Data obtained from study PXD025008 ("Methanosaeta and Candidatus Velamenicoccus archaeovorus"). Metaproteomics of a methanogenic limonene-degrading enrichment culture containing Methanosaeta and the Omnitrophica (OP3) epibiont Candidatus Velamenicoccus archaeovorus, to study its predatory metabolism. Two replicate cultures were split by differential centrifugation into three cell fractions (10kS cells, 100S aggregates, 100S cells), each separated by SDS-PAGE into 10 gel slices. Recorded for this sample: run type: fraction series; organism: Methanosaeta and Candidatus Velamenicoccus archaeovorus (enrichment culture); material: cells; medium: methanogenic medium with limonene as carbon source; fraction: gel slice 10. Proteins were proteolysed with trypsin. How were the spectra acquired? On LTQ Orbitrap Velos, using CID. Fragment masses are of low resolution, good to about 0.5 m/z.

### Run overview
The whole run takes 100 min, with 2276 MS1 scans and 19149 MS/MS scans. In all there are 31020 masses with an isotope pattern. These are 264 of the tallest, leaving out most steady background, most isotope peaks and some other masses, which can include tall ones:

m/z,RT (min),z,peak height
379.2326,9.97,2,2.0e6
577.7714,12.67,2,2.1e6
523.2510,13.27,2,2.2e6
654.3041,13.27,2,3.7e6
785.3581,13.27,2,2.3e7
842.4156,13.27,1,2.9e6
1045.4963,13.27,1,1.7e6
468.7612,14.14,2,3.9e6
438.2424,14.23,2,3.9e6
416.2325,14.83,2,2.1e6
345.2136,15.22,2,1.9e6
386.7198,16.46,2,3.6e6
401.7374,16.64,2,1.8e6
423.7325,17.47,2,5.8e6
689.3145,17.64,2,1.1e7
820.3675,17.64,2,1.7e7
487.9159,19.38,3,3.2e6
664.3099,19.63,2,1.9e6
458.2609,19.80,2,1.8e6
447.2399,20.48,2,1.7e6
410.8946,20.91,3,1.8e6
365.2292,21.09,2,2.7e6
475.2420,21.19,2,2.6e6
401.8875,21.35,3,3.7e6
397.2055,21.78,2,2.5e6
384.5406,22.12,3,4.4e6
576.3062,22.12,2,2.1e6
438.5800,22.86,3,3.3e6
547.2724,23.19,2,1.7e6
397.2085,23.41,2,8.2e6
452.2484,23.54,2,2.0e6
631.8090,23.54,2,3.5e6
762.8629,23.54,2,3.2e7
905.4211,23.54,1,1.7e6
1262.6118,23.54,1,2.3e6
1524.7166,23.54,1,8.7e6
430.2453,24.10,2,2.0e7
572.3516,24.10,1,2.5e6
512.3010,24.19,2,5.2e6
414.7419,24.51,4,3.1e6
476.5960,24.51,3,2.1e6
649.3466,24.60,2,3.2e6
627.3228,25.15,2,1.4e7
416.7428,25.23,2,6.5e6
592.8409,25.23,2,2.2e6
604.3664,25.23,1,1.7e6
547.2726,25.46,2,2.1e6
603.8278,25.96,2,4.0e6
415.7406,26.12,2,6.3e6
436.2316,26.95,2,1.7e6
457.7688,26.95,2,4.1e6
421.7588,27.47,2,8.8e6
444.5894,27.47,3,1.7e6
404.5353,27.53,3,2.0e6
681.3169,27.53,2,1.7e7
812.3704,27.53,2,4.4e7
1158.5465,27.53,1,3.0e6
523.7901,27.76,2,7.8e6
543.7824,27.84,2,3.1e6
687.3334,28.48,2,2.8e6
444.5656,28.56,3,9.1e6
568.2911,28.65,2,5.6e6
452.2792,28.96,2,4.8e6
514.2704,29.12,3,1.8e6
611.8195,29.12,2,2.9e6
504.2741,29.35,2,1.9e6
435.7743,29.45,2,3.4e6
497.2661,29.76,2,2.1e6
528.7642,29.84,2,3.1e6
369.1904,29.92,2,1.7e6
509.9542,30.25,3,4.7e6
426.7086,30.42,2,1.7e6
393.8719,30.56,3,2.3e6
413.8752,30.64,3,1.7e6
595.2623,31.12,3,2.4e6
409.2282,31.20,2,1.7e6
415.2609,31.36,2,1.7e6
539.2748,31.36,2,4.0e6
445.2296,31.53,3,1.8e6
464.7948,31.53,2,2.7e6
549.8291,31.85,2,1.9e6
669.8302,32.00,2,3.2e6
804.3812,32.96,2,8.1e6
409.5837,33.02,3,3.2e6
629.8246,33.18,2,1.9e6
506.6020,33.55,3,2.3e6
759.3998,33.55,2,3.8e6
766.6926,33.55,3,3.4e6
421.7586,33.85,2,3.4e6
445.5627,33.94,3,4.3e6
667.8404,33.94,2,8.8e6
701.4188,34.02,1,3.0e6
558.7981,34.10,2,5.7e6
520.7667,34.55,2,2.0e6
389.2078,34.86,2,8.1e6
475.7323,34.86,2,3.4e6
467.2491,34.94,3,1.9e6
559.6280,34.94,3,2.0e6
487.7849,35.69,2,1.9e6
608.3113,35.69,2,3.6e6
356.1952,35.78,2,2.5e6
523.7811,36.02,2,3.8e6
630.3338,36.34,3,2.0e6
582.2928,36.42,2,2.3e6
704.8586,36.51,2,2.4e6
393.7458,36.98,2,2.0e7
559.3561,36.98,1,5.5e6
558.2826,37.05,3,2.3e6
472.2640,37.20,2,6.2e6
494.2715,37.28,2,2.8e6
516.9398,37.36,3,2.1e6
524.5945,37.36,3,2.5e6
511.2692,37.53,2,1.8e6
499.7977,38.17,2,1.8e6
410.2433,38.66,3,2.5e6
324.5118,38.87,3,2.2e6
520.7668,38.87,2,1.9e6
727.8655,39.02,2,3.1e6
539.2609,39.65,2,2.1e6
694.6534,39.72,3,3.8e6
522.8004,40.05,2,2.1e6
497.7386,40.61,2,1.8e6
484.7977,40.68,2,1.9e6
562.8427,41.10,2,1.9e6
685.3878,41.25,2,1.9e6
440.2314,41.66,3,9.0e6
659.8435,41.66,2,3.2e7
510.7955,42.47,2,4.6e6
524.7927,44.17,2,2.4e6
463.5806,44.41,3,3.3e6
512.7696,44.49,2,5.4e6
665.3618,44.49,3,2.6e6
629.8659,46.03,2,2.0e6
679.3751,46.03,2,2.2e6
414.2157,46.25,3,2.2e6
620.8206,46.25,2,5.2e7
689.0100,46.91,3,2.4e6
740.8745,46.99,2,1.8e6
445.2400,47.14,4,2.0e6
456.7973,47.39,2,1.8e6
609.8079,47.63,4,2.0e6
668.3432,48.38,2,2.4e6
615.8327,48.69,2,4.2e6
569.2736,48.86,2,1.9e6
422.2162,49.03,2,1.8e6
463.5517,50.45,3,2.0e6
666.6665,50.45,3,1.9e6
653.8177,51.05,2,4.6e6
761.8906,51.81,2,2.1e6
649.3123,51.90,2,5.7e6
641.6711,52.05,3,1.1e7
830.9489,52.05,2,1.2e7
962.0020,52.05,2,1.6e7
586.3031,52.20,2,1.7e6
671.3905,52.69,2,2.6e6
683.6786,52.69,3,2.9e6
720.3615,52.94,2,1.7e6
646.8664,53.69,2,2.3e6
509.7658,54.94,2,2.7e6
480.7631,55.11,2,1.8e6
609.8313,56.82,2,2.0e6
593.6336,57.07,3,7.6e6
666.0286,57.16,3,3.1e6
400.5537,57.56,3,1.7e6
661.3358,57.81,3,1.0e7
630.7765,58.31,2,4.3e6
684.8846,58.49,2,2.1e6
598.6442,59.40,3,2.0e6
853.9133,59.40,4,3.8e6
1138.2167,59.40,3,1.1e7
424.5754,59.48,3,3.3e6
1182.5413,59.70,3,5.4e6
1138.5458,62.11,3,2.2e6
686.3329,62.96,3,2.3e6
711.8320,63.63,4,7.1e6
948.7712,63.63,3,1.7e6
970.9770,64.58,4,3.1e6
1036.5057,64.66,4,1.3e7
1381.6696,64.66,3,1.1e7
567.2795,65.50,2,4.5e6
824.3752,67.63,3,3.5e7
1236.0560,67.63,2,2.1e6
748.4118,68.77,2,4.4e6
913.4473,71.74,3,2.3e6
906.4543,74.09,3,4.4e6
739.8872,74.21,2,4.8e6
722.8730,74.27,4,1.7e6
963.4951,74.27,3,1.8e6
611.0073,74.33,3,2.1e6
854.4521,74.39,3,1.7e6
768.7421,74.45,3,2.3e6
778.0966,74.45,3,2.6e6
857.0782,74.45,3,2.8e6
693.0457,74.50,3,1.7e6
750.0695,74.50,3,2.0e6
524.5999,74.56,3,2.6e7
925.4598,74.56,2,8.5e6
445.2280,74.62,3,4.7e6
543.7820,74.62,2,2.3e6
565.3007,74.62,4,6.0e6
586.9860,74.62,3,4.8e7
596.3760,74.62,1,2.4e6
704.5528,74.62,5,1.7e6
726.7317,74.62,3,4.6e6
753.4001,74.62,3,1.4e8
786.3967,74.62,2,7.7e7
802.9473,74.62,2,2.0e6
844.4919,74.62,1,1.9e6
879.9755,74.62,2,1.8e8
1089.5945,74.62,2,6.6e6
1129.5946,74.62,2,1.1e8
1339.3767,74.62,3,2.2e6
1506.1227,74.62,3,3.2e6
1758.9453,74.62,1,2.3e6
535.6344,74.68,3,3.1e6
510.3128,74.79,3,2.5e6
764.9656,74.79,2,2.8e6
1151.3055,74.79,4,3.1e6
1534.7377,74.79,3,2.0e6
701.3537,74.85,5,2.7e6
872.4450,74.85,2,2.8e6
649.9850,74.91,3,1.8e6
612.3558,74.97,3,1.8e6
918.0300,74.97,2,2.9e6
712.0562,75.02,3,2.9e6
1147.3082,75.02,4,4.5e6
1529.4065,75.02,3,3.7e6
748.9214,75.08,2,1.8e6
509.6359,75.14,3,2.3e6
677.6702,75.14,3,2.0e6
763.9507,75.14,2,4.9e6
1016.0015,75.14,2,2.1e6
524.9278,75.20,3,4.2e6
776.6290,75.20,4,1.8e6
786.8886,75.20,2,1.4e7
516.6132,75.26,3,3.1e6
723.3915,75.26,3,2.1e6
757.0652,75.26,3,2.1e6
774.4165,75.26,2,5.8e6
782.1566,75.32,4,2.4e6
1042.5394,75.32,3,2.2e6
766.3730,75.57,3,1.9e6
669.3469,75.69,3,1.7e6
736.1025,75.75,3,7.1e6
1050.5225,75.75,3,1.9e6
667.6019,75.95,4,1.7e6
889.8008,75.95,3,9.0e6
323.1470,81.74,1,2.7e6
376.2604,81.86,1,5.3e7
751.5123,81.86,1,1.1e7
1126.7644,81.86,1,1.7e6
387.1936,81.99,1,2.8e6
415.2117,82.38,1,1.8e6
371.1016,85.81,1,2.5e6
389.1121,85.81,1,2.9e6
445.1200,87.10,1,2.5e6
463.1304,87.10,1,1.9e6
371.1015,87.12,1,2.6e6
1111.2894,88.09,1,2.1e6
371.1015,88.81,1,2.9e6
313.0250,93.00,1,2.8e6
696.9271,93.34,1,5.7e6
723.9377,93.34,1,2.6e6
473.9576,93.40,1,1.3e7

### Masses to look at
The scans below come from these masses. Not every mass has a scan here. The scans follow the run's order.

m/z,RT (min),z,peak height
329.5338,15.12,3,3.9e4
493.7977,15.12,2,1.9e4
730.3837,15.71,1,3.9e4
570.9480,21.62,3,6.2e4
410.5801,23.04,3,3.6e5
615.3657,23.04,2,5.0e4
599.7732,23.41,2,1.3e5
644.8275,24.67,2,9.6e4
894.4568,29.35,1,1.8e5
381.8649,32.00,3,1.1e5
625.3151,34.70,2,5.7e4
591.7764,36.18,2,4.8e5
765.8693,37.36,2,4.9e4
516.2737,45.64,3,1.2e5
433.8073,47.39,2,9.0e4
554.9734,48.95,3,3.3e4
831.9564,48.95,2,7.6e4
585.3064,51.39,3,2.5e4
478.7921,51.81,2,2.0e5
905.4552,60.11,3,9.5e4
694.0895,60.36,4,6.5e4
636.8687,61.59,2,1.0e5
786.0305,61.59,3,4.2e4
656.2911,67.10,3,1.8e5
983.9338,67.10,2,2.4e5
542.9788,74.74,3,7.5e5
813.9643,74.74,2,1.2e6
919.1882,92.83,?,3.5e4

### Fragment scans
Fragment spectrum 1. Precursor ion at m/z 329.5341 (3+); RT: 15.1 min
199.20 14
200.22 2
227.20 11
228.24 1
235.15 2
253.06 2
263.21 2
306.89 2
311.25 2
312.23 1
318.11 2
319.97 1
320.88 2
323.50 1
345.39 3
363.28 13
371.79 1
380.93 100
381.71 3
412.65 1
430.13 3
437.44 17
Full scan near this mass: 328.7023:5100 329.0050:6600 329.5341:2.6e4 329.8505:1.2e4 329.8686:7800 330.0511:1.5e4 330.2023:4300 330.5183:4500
Annotated peaks:
345.39 y6++
380.93 y7++ +A
437.44 y8++ +L
227.20 b2 +LL
199.20 a2
Candidate: LLAGEEVKK (90%)

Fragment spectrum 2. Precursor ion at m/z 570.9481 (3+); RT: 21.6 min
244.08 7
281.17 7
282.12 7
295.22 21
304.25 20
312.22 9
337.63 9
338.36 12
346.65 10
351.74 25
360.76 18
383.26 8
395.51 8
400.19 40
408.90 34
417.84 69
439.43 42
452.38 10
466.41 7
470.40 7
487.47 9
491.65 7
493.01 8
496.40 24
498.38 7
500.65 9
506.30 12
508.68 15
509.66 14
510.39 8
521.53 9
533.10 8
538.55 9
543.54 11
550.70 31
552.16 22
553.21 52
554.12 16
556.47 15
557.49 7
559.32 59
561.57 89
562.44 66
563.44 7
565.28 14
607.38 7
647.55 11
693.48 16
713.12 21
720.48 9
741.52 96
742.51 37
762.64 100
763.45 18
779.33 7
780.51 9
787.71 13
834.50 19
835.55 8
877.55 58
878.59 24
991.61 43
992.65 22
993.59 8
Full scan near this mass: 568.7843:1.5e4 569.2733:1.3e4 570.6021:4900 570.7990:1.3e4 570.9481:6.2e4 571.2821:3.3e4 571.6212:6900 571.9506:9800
Annotated peaks:
338.36 y2 +YR
452.38 y3 +N
693.48 y5 +QI
780.51 y6 +S
877.55 y7 +P
439.43 y7++
991.61 y8 +N
496.40 y8++
553.21 y9++ +I
787.71 y14++
282.12 b3 +HGS
506.30 b5 +SH
607.38 b6 +T
304.25 b6++
720.48 b7 +I
360.76 b7++
834.50 b8 +N
417.84 b8++
466.41 b9++ +P
351.74 b7-H2O++
408.90 b8-H2O++
835.55 b8 isotope
878.59 y7 isotope
992.65 y8 isotope
Candidate: HGSSHTINPSQINYR (99%)

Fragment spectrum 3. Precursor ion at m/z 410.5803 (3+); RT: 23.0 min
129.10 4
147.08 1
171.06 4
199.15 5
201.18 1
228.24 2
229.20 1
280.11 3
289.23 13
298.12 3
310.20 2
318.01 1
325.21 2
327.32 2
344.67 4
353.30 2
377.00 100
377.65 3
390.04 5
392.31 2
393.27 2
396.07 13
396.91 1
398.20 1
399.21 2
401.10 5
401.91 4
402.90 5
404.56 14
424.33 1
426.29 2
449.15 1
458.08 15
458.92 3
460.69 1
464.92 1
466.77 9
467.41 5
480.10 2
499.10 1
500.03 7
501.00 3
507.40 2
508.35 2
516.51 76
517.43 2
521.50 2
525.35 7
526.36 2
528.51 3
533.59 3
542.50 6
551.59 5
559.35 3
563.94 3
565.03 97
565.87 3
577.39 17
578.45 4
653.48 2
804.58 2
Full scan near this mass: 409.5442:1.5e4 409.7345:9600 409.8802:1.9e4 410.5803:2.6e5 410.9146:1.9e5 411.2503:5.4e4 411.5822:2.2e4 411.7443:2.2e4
Annotated peaks:
577.39 y5
289.23 y5++
402.90 y7++ +VK
466.77 y8++ +Q
516.51 y9++ +V
565.03 y10++ +P
377.00 y10+++
199.15 b2 +TP
298.12 b3 +V
525.35 b5 +QV
653.48 b6 +K
327.32 b6++
542.50 b10++
129.10 y1-H2O
171.06 a2
458.08 y8-H2O++ or y8-NH3++
526.36 b5 isotope
578.45 y5 isotope
Candidate: TPVQVKPGIYK (99%)

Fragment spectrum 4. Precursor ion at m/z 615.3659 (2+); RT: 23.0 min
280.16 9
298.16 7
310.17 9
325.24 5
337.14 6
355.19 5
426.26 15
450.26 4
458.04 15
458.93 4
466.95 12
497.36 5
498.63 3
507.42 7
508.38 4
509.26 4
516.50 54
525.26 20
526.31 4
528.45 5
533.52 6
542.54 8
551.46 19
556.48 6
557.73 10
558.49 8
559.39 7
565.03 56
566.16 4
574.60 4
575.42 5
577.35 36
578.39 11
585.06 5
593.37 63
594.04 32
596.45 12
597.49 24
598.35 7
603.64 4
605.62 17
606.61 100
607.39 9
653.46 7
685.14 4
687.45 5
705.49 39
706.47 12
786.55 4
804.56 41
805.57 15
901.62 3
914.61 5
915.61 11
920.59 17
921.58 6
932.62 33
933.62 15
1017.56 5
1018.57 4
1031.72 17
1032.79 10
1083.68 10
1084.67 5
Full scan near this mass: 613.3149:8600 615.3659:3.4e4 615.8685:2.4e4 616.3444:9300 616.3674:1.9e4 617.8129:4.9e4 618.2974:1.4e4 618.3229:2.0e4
The same neutral mass as scan 3, in a different charge state and at about the same time. Shared peaks include that scan's b3, b5, b6, b10++, y5, y8++, y9++ and y10++.
Annotated peaks:
310.17 y2 +YK
577.35 y5 +PGI
705.49 y6 +K
804.56 y7 +V
932.62 y8 +Q
466.95 y8++
1031.72 y9 +V
516.50 y9++
565.03 y10++ +P
298.16 b3 +TPV
426.26 b4 +Q
525.26 b5 +V
653.46 b6 +K
920.59 b9 +PGI
1083.68 b10 +Y
542.54 b10++
687.45 y6-H2O
786.55 y7-H2O
914.61 y8-H2O
915.61 y8-NH3
280.16 b3-H2O
507.42 b5-H2O
497.36 a5
606.61 prec-H2O++
526.31 b5 isotope
578.39 y5 isotope
706.47 y6 isotope
805.57 y7 isotope
921.58 b9 isotope
933.62 y8 isotope
1032.79 y9 isotope
1084.67 b10 isotope
Candidate: TPVQVKPGIYK (99%)

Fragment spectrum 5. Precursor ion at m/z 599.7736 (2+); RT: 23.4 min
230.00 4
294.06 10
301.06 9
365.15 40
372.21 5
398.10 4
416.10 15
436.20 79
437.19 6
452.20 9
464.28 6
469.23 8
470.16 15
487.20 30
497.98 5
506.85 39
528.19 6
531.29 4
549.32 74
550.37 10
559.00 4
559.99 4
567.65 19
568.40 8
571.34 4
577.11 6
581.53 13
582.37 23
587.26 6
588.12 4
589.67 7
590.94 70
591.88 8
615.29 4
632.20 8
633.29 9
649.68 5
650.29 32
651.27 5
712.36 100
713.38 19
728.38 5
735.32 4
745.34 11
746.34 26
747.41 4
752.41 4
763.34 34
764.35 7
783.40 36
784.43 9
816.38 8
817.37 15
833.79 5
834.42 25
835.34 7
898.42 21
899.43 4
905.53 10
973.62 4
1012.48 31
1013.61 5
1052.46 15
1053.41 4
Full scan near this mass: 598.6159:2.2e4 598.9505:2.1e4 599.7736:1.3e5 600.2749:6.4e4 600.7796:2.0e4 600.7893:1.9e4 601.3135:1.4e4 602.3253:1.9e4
Annotated peaks:
294.06 y2 +M[+15.9949]K
365.15 y3 +A
436.20 y4 +A
549.32 y5 +L
712.36 y6 +Y
783.40 y7 +A
898.42 y8 +D
1012.48 y9 +N
506.85 y9++
571.34 y10++ +E
301.06 b3 +GEN
416.10 b4 +D
487.20 b5 +A
650.29 b6 +Y
763.34 b7 +L
834.42 b8 +A
905.53 b9 +A
1052.46 b10 +M[+15.9949]
531.29 y5-H2O
398.10 b4-H2O
469.23 b5-H2O
470.16 b5-NH3
632.20 b6-H2O
633.29 b6-NH3
745.34 b7-H2O
746.34 b7-NH3
816.38 b8-H2O
817.37 b8-NH3
735.32 a7
590.94 prec-H2O++
437.19 y4 isotope
550.37 y5 isotope
651.27 b6 isotope
713.38 y6 isotope
747.41 b7-NH3 isotope
764.35 b7 isotope
784.43 y7 isotope
835.34 b8 isotope
899.43 y8 isotope
1013.61 y9 isotope
1053.41 b10 isotope
Candidate: GENDAYLAAM[+15.9949]K (99%)

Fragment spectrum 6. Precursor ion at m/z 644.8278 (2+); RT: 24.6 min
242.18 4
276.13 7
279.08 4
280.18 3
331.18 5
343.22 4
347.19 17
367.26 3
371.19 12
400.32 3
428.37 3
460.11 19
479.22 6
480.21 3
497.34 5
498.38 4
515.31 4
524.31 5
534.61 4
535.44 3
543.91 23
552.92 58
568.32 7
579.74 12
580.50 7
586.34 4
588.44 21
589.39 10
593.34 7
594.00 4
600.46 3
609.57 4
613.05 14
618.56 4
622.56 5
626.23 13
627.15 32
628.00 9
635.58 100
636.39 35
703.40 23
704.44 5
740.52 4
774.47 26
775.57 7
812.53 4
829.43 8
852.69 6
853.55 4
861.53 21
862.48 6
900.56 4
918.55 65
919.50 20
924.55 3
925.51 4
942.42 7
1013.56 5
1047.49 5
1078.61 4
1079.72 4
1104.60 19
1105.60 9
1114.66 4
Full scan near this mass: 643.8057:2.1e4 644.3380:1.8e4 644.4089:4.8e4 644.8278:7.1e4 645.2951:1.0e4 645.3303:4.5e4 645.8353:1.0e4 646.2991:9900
Annotated peaks:
276.13 y2 +TR
347.19 y3 +A
589.39 y5 +EL
703.40 y6 +N
774.47 y7 +A
861.53 y8 +S
918.55 y9 +G
460.11 y9++
1047.49 y10 +E
524.31 y10++
1104.60 y11 +G
552.92 y11++
588.44 y12++ +A
242.18 b3 +LAG
371.19 b4 +E
428.37 b5 +G
515.31 b6 +S
586.34 b7 +A
829.43 b9 +NE
942.42 b10 +L
1013.56 b11 +A
1114.66 b12 +T
900.56 y9-H2O
543.91 y11-H2O++
497.34 b6-H2O
568.32 b7-H2O
924.55 b10-H2O
925.51 b10-NH3
343.22 a4
400.32 a5
635.58 prec-H2O++
704.44 y6 isotope
775.57 y7 isotope
862.48 y8 isotope
919.50 y9 isotope
1105.60 y11 isotope
Candidate: LAGEGSANELATR (99%)

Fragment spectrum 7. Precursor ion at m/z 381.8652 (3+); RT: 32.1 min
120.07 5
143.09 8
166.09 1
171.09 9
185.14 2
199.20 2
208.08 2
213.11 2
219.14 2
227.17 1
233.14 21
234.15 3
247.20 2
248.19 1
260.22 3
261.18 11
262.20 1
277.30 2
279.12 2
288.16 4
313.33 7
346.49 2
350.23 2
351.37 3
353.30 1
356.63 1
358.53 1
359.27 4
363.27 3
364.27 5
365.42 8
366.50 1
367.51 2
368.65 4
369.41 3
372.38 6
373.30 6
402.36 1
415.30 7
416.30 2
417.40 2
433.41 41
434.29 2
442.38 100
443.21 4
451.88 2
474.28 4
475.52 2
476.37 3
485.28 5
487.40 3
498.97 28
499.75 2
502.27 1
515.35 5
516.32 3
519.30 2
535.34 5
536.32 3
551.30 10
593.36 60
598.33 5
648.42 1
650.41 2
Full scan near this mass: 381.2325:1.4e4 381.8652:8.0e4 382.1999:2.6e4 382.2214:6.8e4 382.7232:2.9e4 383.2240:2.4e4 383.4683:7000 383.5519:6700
Annotated peaks:
313.33 y5++
442.38 y7++ +EE
498.97 y8++ +L
261.18 b2 +FL
364.27 b6++
485.28 b8++ +IE
433.41 y7-H2O++
233.14 a2
Candidate: FLEEAHIER (65%)

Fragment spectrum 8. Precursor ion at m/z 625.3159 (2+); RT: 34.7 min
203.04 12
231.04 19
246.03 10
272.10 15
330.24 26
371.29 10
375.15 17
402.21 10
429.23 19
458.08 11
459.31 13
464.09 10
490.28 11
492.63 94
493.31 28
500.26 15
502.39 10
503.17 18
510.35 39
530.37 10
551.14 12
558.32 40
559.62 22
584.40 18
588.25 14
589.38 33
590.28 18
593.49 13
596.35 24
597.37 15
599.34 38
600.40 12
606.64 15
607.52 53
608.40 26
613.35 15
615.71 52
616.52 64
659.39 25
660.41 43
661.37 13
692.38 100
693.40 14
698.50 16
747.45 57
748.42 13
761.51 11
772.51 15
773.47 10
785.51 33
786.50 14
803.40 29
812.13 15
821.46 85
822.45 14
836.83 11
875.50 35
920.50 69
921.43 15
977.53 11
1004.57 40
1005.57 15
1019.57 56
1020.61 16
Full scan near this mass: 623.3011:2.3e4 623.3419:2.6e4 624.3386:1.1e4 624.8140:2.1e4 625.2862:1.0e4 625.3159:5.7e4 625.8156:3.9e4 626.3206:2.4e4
Annotated peaks:
692.38 y5
821.46 y6 +E
920.50 y7 +V
1019.57 y8 +V
510.35 y8++
231.04 b2 +MV
330.24 b3 +V
429.23 b4 +V
558.32 b5 +E
803.40 y6-H2O
530.37 a5
616.52 prec-H2O++
693.40 y5 isotope
822.45 y6 isotope
921.43 y7 isotope
1020.61 y8 isotope
Candidate: MVVVEPQEYR (85%)

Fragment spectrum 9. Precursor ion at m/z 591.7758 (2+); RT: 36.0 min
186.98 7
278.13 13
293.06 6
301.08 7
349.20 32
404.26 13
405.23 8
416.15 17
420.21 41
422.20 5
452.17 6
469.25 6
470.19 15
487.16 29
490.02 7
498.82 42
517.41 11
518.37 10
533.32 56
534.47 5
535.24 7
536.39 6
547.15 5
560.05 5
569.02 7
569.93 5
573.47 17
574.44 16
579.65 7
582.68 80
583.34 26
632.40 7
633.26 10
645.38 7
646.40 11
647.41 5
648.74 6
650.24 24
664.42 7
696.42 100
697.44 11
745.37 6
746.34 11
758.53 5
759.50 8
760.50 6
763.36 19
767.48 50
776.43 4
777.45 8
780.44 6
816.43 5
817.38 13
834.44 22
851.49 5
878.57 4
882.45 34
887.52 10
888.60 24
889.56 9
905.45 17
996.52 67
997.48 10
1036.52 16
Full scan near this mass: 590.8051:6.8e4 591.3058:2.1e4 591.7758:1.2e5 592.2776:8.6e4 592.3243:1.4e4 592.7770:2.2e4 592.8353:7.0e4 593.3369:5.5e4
Relative to scan 5, the neutral mass is about 16.00 Da lighter. Recurring here: that scan's b3, b4, b5, b6, b7, b8 and b9. Moved by the same mass: that scan's b10 to 1036.52, y2 to 278.13, y3 to 349.20, y4 to 420.21, y5 to 533.32.
Annotated peaks:
278.13 y2 +MK
349.20 y3 +A
420.21 y4 +A
533.32 y5 +L
696.42 y6 +Y
767.48 y7 +A
882.45 y8 +D
996.52 y9 +N
498.82 y9++
186.98 b2 +GE
301.08 b3 +N
416.15 b4 +D
487.16 b5 +A
650.24 b6 +Y
763.36 b7 +L
834.44 b8 +A
905.45 b9 +A
1036.52 b10 +M
469.25 b5-H2O
470.19 b5-NH3
633.26 b6-NH3
745.37 b7-H2O
746.34 b7-NH3
816.43 b8-H2O
817.38 b8-NH3
582.68 prec-H2O++
534.47 y5 isotope
697.44 y6 isotope
997.48 y9 isotope
Candidate: GENDAYLAAMK (99%)

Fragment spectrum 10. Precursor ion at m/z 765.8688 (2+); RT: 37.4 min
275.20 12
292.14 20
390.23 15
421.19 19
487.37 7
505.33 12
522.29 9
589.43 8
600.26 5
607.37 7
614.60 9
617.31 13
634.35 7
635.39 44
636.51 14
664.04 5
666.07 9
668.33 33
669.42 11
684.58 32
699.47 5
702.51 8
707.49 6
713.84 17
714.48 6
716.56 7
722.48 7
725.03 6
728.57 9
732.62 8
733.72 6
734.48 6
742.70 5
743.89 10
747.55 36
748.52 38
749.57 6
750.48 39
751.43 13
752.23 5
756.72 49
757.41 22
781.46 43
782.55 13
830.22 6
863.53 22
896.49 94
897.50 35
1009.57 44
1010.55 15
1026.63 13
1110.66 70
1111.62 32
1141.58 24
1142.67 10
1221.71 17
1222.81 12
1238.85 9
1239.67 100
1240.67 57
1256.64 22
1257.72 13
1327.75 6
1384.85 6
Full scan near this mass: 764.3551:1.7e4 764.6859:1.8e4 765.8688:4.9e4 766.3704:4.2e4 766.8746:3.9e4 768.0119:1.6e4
Annotated peaks:
390.23 y4
668.33 y6 +YD
781.46 y7 +L
896.49 y8 +D
1009.57 y9 +I
1110.66 y10 +T
1239.67 y11 +E
684.58 y12++ +K
292.14 b2 +YK
421.19 b3 +E
522.29 b4 +T
635.39 b5 +I
750.48 b6 +D
863.53 b7 +L
1026.63 b8 +Y
1141.58 b9 +D
1256.64 b10 +D
1327.75 b11 +A
1384.85 b12 +G
487.37 y5-H2O
1221.71 y11-H2O
617.31 b5-H2O
607.37 a5
722.48 a6
275.20 y3 or b2-NH3
505.33 y5 or b4-NH3
756.72 prec-H2O++
636.51 b5 isotope
669.42 y6 isotope
751.43 b6 isotope
782.55 y7 isotope
897.50 y8 isotope
1010.55 y9 isotope
1111.62 y10 isotope
1142.67 b9 isotope
1222.81 y11-H2O isotope
1240.67 y11 isotope
1257.72 b10 isotope
Candidate: YKETIDLYDDAGK (99%)

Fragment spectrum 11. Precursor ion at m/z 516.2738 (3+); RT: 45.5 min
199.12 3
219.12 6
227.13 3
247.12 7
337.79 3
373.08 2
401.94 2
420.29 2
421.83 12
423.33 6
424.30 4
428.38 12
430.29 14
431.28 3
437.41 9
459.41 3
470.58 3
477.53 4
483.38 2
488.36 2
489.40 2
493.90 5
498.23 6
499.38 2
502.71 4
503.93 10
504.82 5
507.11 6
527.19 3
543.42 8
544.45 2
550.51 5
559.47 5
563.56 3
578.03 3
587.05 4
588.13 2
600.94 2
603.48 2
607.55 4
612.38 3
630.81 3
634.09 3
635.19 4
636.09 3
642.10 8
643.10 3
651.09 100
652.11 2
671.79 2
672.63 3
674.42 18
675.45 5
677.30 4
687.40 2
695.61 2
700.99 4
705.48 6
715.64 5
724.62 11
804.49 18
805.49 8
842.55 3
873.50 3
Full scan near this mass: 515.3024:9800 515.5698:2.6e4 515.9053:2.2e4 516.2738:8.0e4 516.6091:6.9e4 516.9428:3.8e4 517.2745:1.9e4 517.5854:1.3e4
Annotated peaks:
430.29 y3 +PWK
543.42 y4 +I
674.42 y5 +M
842.55 y7 +PA
421.83 y7++
651.09 y11++
724.62 y12++ +F
247.12 b2 +VF
705.48 b6
873.50 b8 +PA
437.41 b8++
700.99 b12++
687.40 b6-H2O
428.38 b8-H2O++ or y11-H2O+++
431.28 y3 isotope
544.45 y4 isotope
675.45 y5 isotope
Candidate: VFSQKDPAMIPWK (99%)

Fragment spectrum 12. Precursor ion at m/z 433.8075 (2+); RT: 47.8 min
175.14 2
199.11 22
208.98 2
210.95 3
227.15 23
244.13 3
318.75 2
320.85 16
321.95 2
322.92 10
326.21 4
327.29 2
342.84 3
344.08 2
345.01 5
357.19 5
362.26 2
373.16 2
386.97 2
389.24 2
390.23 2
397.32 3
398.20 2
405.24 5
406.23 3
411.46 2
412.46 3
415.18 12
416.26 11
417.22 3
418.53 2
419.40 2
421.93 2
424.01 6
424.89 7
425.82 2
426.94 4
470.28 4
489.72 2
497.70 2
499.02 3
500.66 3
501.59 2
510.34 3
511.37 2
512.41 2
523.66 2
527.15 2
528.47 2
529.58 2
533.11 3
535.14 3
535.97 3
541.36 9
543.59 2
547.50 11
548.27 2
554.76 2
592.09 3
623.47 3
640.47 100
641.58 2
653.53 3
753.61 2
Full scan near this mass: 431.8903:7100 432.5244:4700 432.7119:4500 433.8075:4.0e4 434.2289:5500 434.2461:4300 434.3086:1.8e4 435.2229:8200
Annotated peaks:
244.13 y2 +PK
357.19 y3 +L
470.28 y4 +I
541.36 y5 +A
640.47 y6 +V
320.85 y6++
227.15 b2 +LI
326.21 b3 +V
397.32 b4 +A
510.34 b5 +I
623.47 b6 +L
199.11 a2
641.58 y6 isotope
Candidate: LIVAILPK (99%)

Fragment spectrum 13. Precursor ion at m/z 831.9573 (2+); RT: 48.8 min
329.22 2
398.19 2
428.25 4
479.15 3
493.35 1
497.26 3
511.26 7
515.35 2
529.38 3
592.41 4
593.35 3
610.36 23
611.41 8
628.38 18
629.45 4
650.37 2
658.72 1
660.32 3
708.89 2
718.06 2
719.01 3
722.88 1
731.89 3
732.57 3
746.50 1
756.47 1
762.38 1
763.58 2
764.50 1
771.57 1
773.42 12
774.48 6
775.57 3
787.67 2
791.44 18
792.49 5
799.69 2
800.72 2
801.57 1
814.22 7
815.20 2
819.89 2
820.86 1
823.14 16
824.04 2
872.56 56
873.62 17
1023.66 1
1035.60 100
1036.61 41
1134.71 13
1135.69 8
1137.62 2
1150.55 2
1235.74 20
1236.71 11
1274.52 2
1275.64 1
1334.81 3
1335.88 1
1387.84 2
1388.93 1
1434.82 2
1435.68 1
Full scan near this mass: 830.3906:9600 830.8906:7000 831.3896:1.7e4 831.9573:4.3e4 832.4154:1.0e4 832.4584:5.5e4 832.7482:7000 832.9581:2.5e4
Annotated peaks:
660.32 y6
872.56 y8 +PD
1035.60 y9 +Y
1134.71 y10 +V
1235.74 y11 +T
1334.81 y12 +V
731.89 y13++ +Q
428.25 b4
529.38 b5 +T
628.38 b6 +V
791.44 b7 +Y
1387.84 b13
511.26 b5-H2O
610.36 b6-H2O
773.42 b7-H2O
763.58 a7
823.14 prec-H2O++
629.45 b6 isotope
792.49 b7 isotope
873.62 y8 isotope
1036.61 y9 isotope
1135.69 y10 isotope
1236.71 y11 isotope
1335.88 y12 isotope
1388.93 b13 isotope
Candidate: ISQVTVYPDSALITR (99%)

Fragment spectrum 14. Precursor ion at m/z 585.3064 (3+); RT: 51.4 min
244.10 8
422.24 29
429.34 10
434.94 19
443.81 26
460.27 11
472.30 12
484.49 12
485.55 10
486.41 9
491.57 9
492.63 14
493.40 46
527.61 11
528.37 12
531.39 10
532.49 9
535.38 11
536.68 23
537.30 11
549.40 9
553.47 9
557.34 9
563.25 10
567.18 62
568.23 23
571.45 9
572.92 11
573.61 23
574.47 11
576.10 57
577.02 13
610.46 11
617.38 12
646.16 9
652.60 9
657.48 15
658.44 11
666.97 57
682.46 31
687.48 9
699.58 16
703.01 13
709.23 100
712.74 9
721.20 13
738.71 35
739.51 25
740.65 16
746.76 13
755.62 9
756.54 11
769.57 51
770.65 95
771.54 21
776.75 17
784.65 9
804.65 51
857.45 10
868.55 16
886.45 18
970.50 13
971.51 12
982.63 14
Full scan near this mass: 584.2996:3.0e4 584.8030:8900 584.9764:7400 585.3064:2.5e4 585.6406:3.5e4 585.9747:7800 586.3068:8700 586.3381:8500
Annotated peaks:
422.24 y3 +FQK
535.38 y4 +L
682.46 y5 +F
769.57 y6 +S
868.55 y7 +V
699.58 y13++
756.54 y14++ +N
886.45 b10
443.81 b10++
493.40 b11++ +V
610.46 b13++ +SF
666.97 b14++ +L
804.65 b16++ +FQ
460.27 a5
434.94 y7++ or b10-H2O++
Candidate: KGGNMAQAGAVSFLFQK (99%)

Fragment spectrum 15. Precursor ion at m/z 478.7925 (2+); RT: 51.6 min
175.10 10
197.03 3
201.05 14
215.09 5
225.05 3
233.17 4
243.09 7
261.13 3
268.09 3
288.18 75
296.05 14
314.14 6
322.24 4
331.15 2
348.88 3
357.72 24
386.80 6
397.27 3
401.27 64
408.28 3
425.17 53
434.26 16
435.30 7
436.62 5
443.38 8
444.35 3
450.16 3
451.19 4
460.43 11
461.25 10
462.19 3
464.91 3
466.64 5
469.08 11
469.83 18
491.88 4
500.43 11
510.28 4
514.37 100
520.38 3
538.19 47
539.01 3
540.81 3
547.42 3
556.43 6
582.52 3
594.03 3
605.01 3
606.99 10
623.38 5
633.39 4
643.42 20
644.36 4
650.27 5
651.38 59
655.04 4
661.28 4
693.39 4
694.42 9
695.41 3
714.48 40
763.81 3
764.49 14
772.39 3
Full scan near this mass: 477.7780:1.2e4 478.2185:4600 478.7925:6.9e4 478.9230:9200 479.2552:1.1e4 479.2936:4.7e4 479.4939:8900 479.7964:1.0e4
Annotated peaks:
175.10 y1 +R
288.18 y2 +L
401.27 y3 +I
514.37 y4 +L
643.42 y5 +E
714.48 y6 +A
357.72 y6++
243.09 b2 +EI
314.14 b3 +A
556.43 b5 +EL
225.05 b2-H2O
296.05 b3-H2O
425.17 b4-H2O
538.19 b5-H2O
651.38 b6-H2O
764.49 b7-H2O
215.09 a2
469.83 prec-H2O++
539.01 b5-H2O isotope
644.36 y5 isotope
Candidate: EIAELILR (99%)

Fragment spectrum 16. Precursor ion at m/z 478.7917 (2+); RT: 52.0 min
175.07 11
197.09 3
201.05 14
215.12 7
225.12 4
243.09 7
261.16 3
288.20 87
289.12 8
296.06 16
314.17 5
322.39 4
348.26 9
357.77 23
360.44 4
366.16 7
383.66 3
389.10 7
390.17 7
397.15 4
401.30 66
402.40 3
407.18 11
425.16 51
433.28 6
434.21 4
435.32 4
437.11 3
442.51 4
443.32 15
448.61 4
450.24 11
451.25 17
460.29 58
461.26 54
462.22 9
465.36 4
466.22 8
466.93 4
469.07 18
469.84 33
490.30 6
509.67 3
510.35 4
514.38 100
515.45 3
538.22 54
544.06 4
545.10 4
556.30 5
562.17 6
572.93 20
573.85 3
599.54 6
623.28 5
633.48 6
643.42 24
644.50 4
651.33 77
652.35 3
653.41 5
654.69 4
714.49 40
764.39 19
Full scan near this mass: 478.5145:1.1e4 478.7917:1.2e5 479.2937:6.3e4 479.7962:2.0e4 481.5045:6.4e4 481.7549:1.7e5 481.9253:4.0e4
Same precursor as scan 15 and at about the same time. The peaks in common include scan 15's b5, y1, y2, y3, y4, y5, y6 and y6++.
Annotated peaks:
175.07 y1 +R
288.20 y2 +L
401.30 y3 +I
514.38 y4 +L
643.42 y5 +E
714.49 y6 +A
357.77 y6++
243.09 b2 +EI
314.17 b3 +A
443.32 b4 +E
556.30 b5 +L
225.12 b2-H2O
296.06 b3-H2O
764.39 b7-H2O
215.12 a2
469.84 prec-H2O++
402.40 y3 isotope
515.45 y4 isotope
644.50 y5 isotope
Candidate: EIAELILR (99%)

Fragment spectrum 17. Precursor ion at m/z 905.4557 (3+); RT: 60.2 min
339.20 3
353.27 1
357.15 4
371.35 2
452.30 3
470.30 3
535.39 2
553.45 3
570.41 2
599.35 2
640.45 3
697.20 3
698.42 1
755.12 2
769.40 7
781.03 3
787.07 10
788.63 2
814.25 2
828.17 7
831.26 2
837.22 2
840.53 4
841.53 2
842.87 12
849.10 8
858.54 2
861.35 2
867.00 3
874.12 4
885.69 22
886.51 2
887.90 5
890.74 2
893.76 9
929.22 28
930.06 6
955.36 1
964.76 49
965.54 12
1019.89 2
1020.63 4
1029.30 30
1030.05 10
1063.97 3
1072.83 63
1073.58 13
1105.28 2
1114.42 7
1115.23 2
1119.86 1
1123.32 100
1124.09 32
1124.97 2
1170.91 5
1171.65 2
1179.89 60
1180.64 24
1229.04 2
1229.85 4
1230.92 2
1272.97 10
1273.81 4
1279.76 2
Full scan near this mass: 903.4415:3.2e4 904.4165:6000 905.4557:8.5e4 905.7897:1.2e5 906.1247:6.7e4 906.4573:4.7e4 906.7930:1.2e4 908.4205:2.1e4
Annotated peaks:
697.20 y13++
828.17 y15++ +FD
885.69 y16++ +D
929.22 y17++ +S
964.76 y18++ +A
1029.30 y19++ +E
1123.32 y21++ +TS
1229.04 y23++ +VI
1272.97 y24++ +S
849.10 y24+++
470.30 b5
858.54 b9
842.87 y24-H2O+++
452.30 b5-H2O
840.53 b9-H2O
1072.83 y20++ or b21++
1179.89 y22++ or b23++
841.53 b9-H2O isotope
Candidate: VASVITSEASDFDIGIEGHTDNVPIK (99%)

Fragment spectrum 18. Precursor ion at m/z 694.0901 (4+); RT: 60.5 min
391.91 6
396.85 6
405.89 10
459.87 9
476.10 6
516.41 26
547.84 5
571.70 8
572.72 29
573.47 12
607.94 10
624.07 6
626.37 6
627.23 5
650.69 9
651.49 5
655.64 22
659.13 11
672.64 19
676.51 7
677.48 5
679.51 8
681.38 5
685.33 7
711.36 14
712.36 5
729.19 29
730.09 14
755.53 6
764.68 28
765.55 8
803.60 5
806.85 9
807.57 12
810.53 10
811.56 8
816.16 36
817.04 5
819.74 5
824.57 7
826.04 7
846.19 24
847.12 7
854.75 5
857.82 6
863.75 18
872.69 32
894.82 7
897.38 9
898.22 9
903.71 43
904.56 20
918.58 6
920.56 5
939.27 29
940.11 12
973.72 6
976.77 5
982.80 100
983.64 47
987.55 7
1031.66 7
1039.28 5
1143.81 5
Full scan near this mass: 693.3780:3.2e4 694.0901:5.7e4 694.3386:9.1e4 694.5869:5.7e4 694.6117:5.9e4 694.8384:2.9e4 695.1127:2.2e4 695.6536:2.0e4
Annotated peaks:
607.94 y10++
672.64 y11++ +E
729.19 y12++ +L
764.68 y13++ +A
846.19 y14++ +Y
903.71 y15++ +D
939.27 y16++ +A
982.80 y17++ +S
655.64 y17+++
1039.28 y18++ +I
863.75 y23+++
810.53 b8
405.89 b8++
897.38 b9 +S
624.07 b12++ +ADY
Candidate: GKLPAETISADYALEYGTDSLYMHK (90%)

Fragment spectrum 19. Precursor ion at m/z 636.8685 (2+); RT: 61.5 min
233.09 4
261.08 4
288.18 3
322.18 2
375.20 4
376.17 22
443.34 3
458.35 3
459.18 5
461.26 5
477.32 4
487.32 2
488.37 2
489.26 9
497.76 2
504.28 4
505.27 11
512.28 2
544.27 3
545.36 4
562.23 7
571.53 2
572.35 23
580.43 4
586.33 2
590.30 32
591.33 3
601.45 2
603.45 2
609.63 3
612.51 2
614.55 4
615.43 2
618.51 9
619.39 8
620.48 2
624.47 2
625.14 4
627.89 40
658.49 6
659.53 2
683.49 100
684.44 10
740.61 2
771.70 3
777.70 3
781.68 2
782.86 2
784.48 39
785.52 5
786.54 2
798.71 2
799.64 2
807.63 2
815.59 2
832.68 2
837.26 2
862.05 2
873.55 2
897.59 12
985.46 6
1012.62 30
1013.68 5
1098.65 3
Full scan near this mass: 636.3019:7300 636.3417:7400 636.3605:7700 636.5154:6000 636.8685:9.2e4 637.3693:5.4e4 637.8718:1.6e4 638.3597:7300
Annotated peaks:
288.18 y2 +IR
458.35 y4 +GI
683.49 y6 +PQ
784.48 y7 +T
897.59 y8 +L
1012.62 y9 +D
580.43 y10++ +F
261.08 b2 +IF
376.17 b3 +D
489.26 b4 +L
590.30 b5 +T
985.46 b9
1098.65 b10 +I
572.35 b5-H2O
233.09 a2
461.26 a4
627.89 prec-H2O++
591.33 b5 isotope
684.44 y6 isotope
785.52 y7 isotope
1013.68 y9 isotope
Candidate: IFDLTPQGIIR (99%)

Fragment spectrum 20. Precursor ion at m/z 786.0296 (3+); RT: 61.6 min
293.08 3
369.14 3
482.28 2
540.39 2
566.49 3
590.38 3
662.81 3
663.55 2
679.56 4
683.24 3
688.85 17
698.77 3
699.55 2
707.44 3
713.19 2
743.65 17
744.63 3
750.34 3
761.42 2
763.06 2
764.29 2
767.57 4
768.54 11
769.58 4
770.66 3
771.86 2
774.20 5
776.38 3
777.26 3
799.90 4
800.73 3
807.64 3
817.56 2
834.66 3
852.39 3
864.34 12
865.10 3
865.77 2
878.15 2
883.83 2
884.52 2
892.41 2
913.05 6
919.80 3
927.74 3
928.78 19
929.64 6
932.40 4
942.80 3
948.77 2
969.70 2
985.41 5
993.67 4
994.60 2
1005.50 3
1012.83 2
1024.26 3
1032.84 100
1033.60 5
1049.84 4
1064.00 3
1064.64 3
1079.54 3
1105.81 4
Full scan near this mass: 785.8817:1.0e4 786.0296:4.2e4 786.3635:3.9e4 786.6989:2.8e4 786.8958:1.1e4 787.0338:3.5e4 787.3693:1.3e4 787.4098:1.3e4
Annotated peaks:
932.40 y8
1079.54 y9 +F
540.39 y9++
1032.84 y17++
688.85 y17+++
293.08 b2 +YE
768.54 y13-H2O++
Candidate: YEPLYHPDYVFDQVEQADK (99%)

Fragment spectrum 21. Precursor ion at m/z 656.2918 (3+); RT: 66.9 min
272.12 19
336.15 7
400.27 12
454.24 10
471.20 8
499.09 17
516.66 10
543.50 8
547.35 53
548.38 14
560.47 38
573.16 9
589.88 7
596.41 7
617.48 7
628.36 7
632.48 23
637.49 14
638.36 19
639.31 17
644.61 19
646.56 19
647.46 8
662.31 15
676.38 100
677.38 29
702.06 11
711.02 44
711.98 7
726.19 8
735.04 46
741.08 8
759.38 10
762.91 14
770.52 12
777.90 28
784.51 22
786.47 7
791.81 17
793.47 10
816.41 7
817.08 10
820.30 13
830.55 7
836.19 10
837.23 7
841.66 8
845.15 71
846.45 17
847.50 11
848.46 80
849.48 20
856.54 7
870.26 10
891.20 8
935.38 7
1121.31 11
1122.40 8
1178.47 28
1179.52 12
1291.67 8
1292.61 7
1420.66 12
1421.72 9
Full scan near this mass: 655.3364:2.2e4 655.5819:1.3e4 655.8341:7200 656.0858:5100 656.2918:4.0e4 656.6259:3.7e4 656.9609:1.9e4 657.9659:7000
Annotated peaks:
272.12 y2 +PR
400.27 y3 +Q
547.35 y4 +F
676.38 y5 +E
846.45 y7 +GI
516.66 y9++ +GE
560.47 y10++ +S
735.04 y12++ +YW
816.41 y13++ +Y
845.15 y14++ +G
336.15 b3 +DYG
499.09 b4 +Y
662.31 b5 +Y
935.38 b7 +WS
1121.31 b9 +GE
1178.47 b10 +G
589.88 b10++
1291.67 b11 +I
646.56 b11++
1420.66 b12 +E
711.02 b12++
784.51 b13++ +F
848.46 b14++ +Q
637.49 b11-H2O++
471.20 a4
548.38 y4 isotope
677.38 y5 isotope
847.50 y7 isotope
1122.40 b9 isotope
1179.52 b10 isotope
1292.61 b11 isotope
1421.72 b12 isotope
Candidate: DYGYYWSGEGIEFQPR (99%)

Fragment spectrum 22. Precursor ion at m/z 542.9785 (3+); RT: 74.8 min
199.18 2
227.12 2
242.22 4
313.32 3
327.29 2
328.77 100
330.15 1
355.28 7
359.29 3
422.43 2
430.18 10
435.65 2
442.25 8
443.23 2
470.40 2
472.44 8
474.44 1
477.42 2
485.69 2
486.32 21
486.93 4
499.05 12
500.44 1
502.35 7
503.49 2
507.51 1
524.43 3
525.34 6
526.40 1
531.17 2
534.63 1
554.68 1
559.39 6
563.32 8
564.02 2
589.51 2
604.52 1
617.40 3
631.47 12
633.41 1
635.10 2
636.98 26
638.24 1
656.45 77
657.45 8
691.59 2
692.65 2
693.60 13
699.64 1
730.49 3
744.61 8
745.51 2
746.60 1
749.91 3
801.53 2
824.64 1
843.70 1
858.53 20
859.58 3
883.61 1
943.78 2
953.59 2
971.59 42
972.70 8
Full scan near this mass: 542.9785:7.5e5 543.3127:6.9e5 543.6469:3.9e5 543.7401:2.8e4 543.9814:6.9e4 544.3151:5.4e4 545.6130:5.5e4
Annotated peaks:
359.29 y3 +LAR
559.39 y5 +EA
656.45 y6 +P
328.77 y6++
442.25 y9++ +GGI
499.05 y10++ +L
563.32 y11++ +E
636.98 y12++ +F
693.60 y13++ +L
749.91 y14++ +I
242.22 b3 +GAI
355.28 b4 +L
502.35 b5 +F
631.47 b6 +E
744.61 b7 +L
858.53 b9 +GG
971.59 b10 +I
486.32 b10++
691.59 b14++
953.59 b10-H2O
430.18 b9++ or y4
503.49 b5 isotope
657.45 y6 isotope
745.51 b7 isotope
859.58 b9 isotope
972.70 b10 isotope
Candidate: GAILFELGGIPEALAR (99%)

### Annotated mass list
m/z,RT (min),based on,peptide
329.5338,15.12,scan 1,LLAGEEVKK
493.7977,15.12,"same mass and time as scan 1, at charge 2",LLAGEEVKK
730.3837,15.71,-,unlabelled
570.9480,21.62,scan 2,HGSSHTINPSQINYR
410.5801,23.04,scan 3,TPVQVKPGIYK
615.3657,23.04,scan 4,TPVQVKPGIYK
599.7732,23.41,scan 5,GENDAYLAAM[+15.9949]K
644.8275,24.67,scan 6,LAGEGSANELATR
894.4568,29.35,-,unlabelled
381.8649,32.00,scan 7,FLEEAHIER (uncertain)
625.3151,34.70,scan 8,MVVVEPQEYR
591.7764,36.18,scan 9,GENDAYLAAMK
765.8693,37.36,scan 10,YKETIDLYDDAGK
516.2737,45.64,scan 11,VFSQKDPAMIPWK
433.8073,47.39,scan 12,LIVAILPK
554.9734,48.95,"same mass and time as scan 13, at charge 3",ISQVTVYPDSALITR
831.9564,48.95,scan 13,ISQVTVYPDSALITR
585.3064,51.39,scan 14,KGGNMAQAGAVSFLFQK
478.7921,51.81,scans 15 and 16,EIAELILR
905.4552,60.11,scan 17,VASVITSEASDFDIGIEGHTDNVPIK
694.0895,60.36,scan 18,GKLPAETISADYALEYGTDSLYMHK
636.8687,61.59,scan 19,IFDLTPQGIIR
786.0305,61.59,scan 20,YEPLYHPDYVFDQVEQADK
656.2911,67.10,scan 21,DYGYYWSGEGIEFQPR
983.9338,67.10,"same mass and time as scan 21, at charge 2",DYGYYWSGEGIEFQPR
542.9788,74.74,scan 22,GAILFELGGIPEALAR
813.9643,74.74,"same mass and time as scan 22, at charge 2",GAILFELGGIPEALAR
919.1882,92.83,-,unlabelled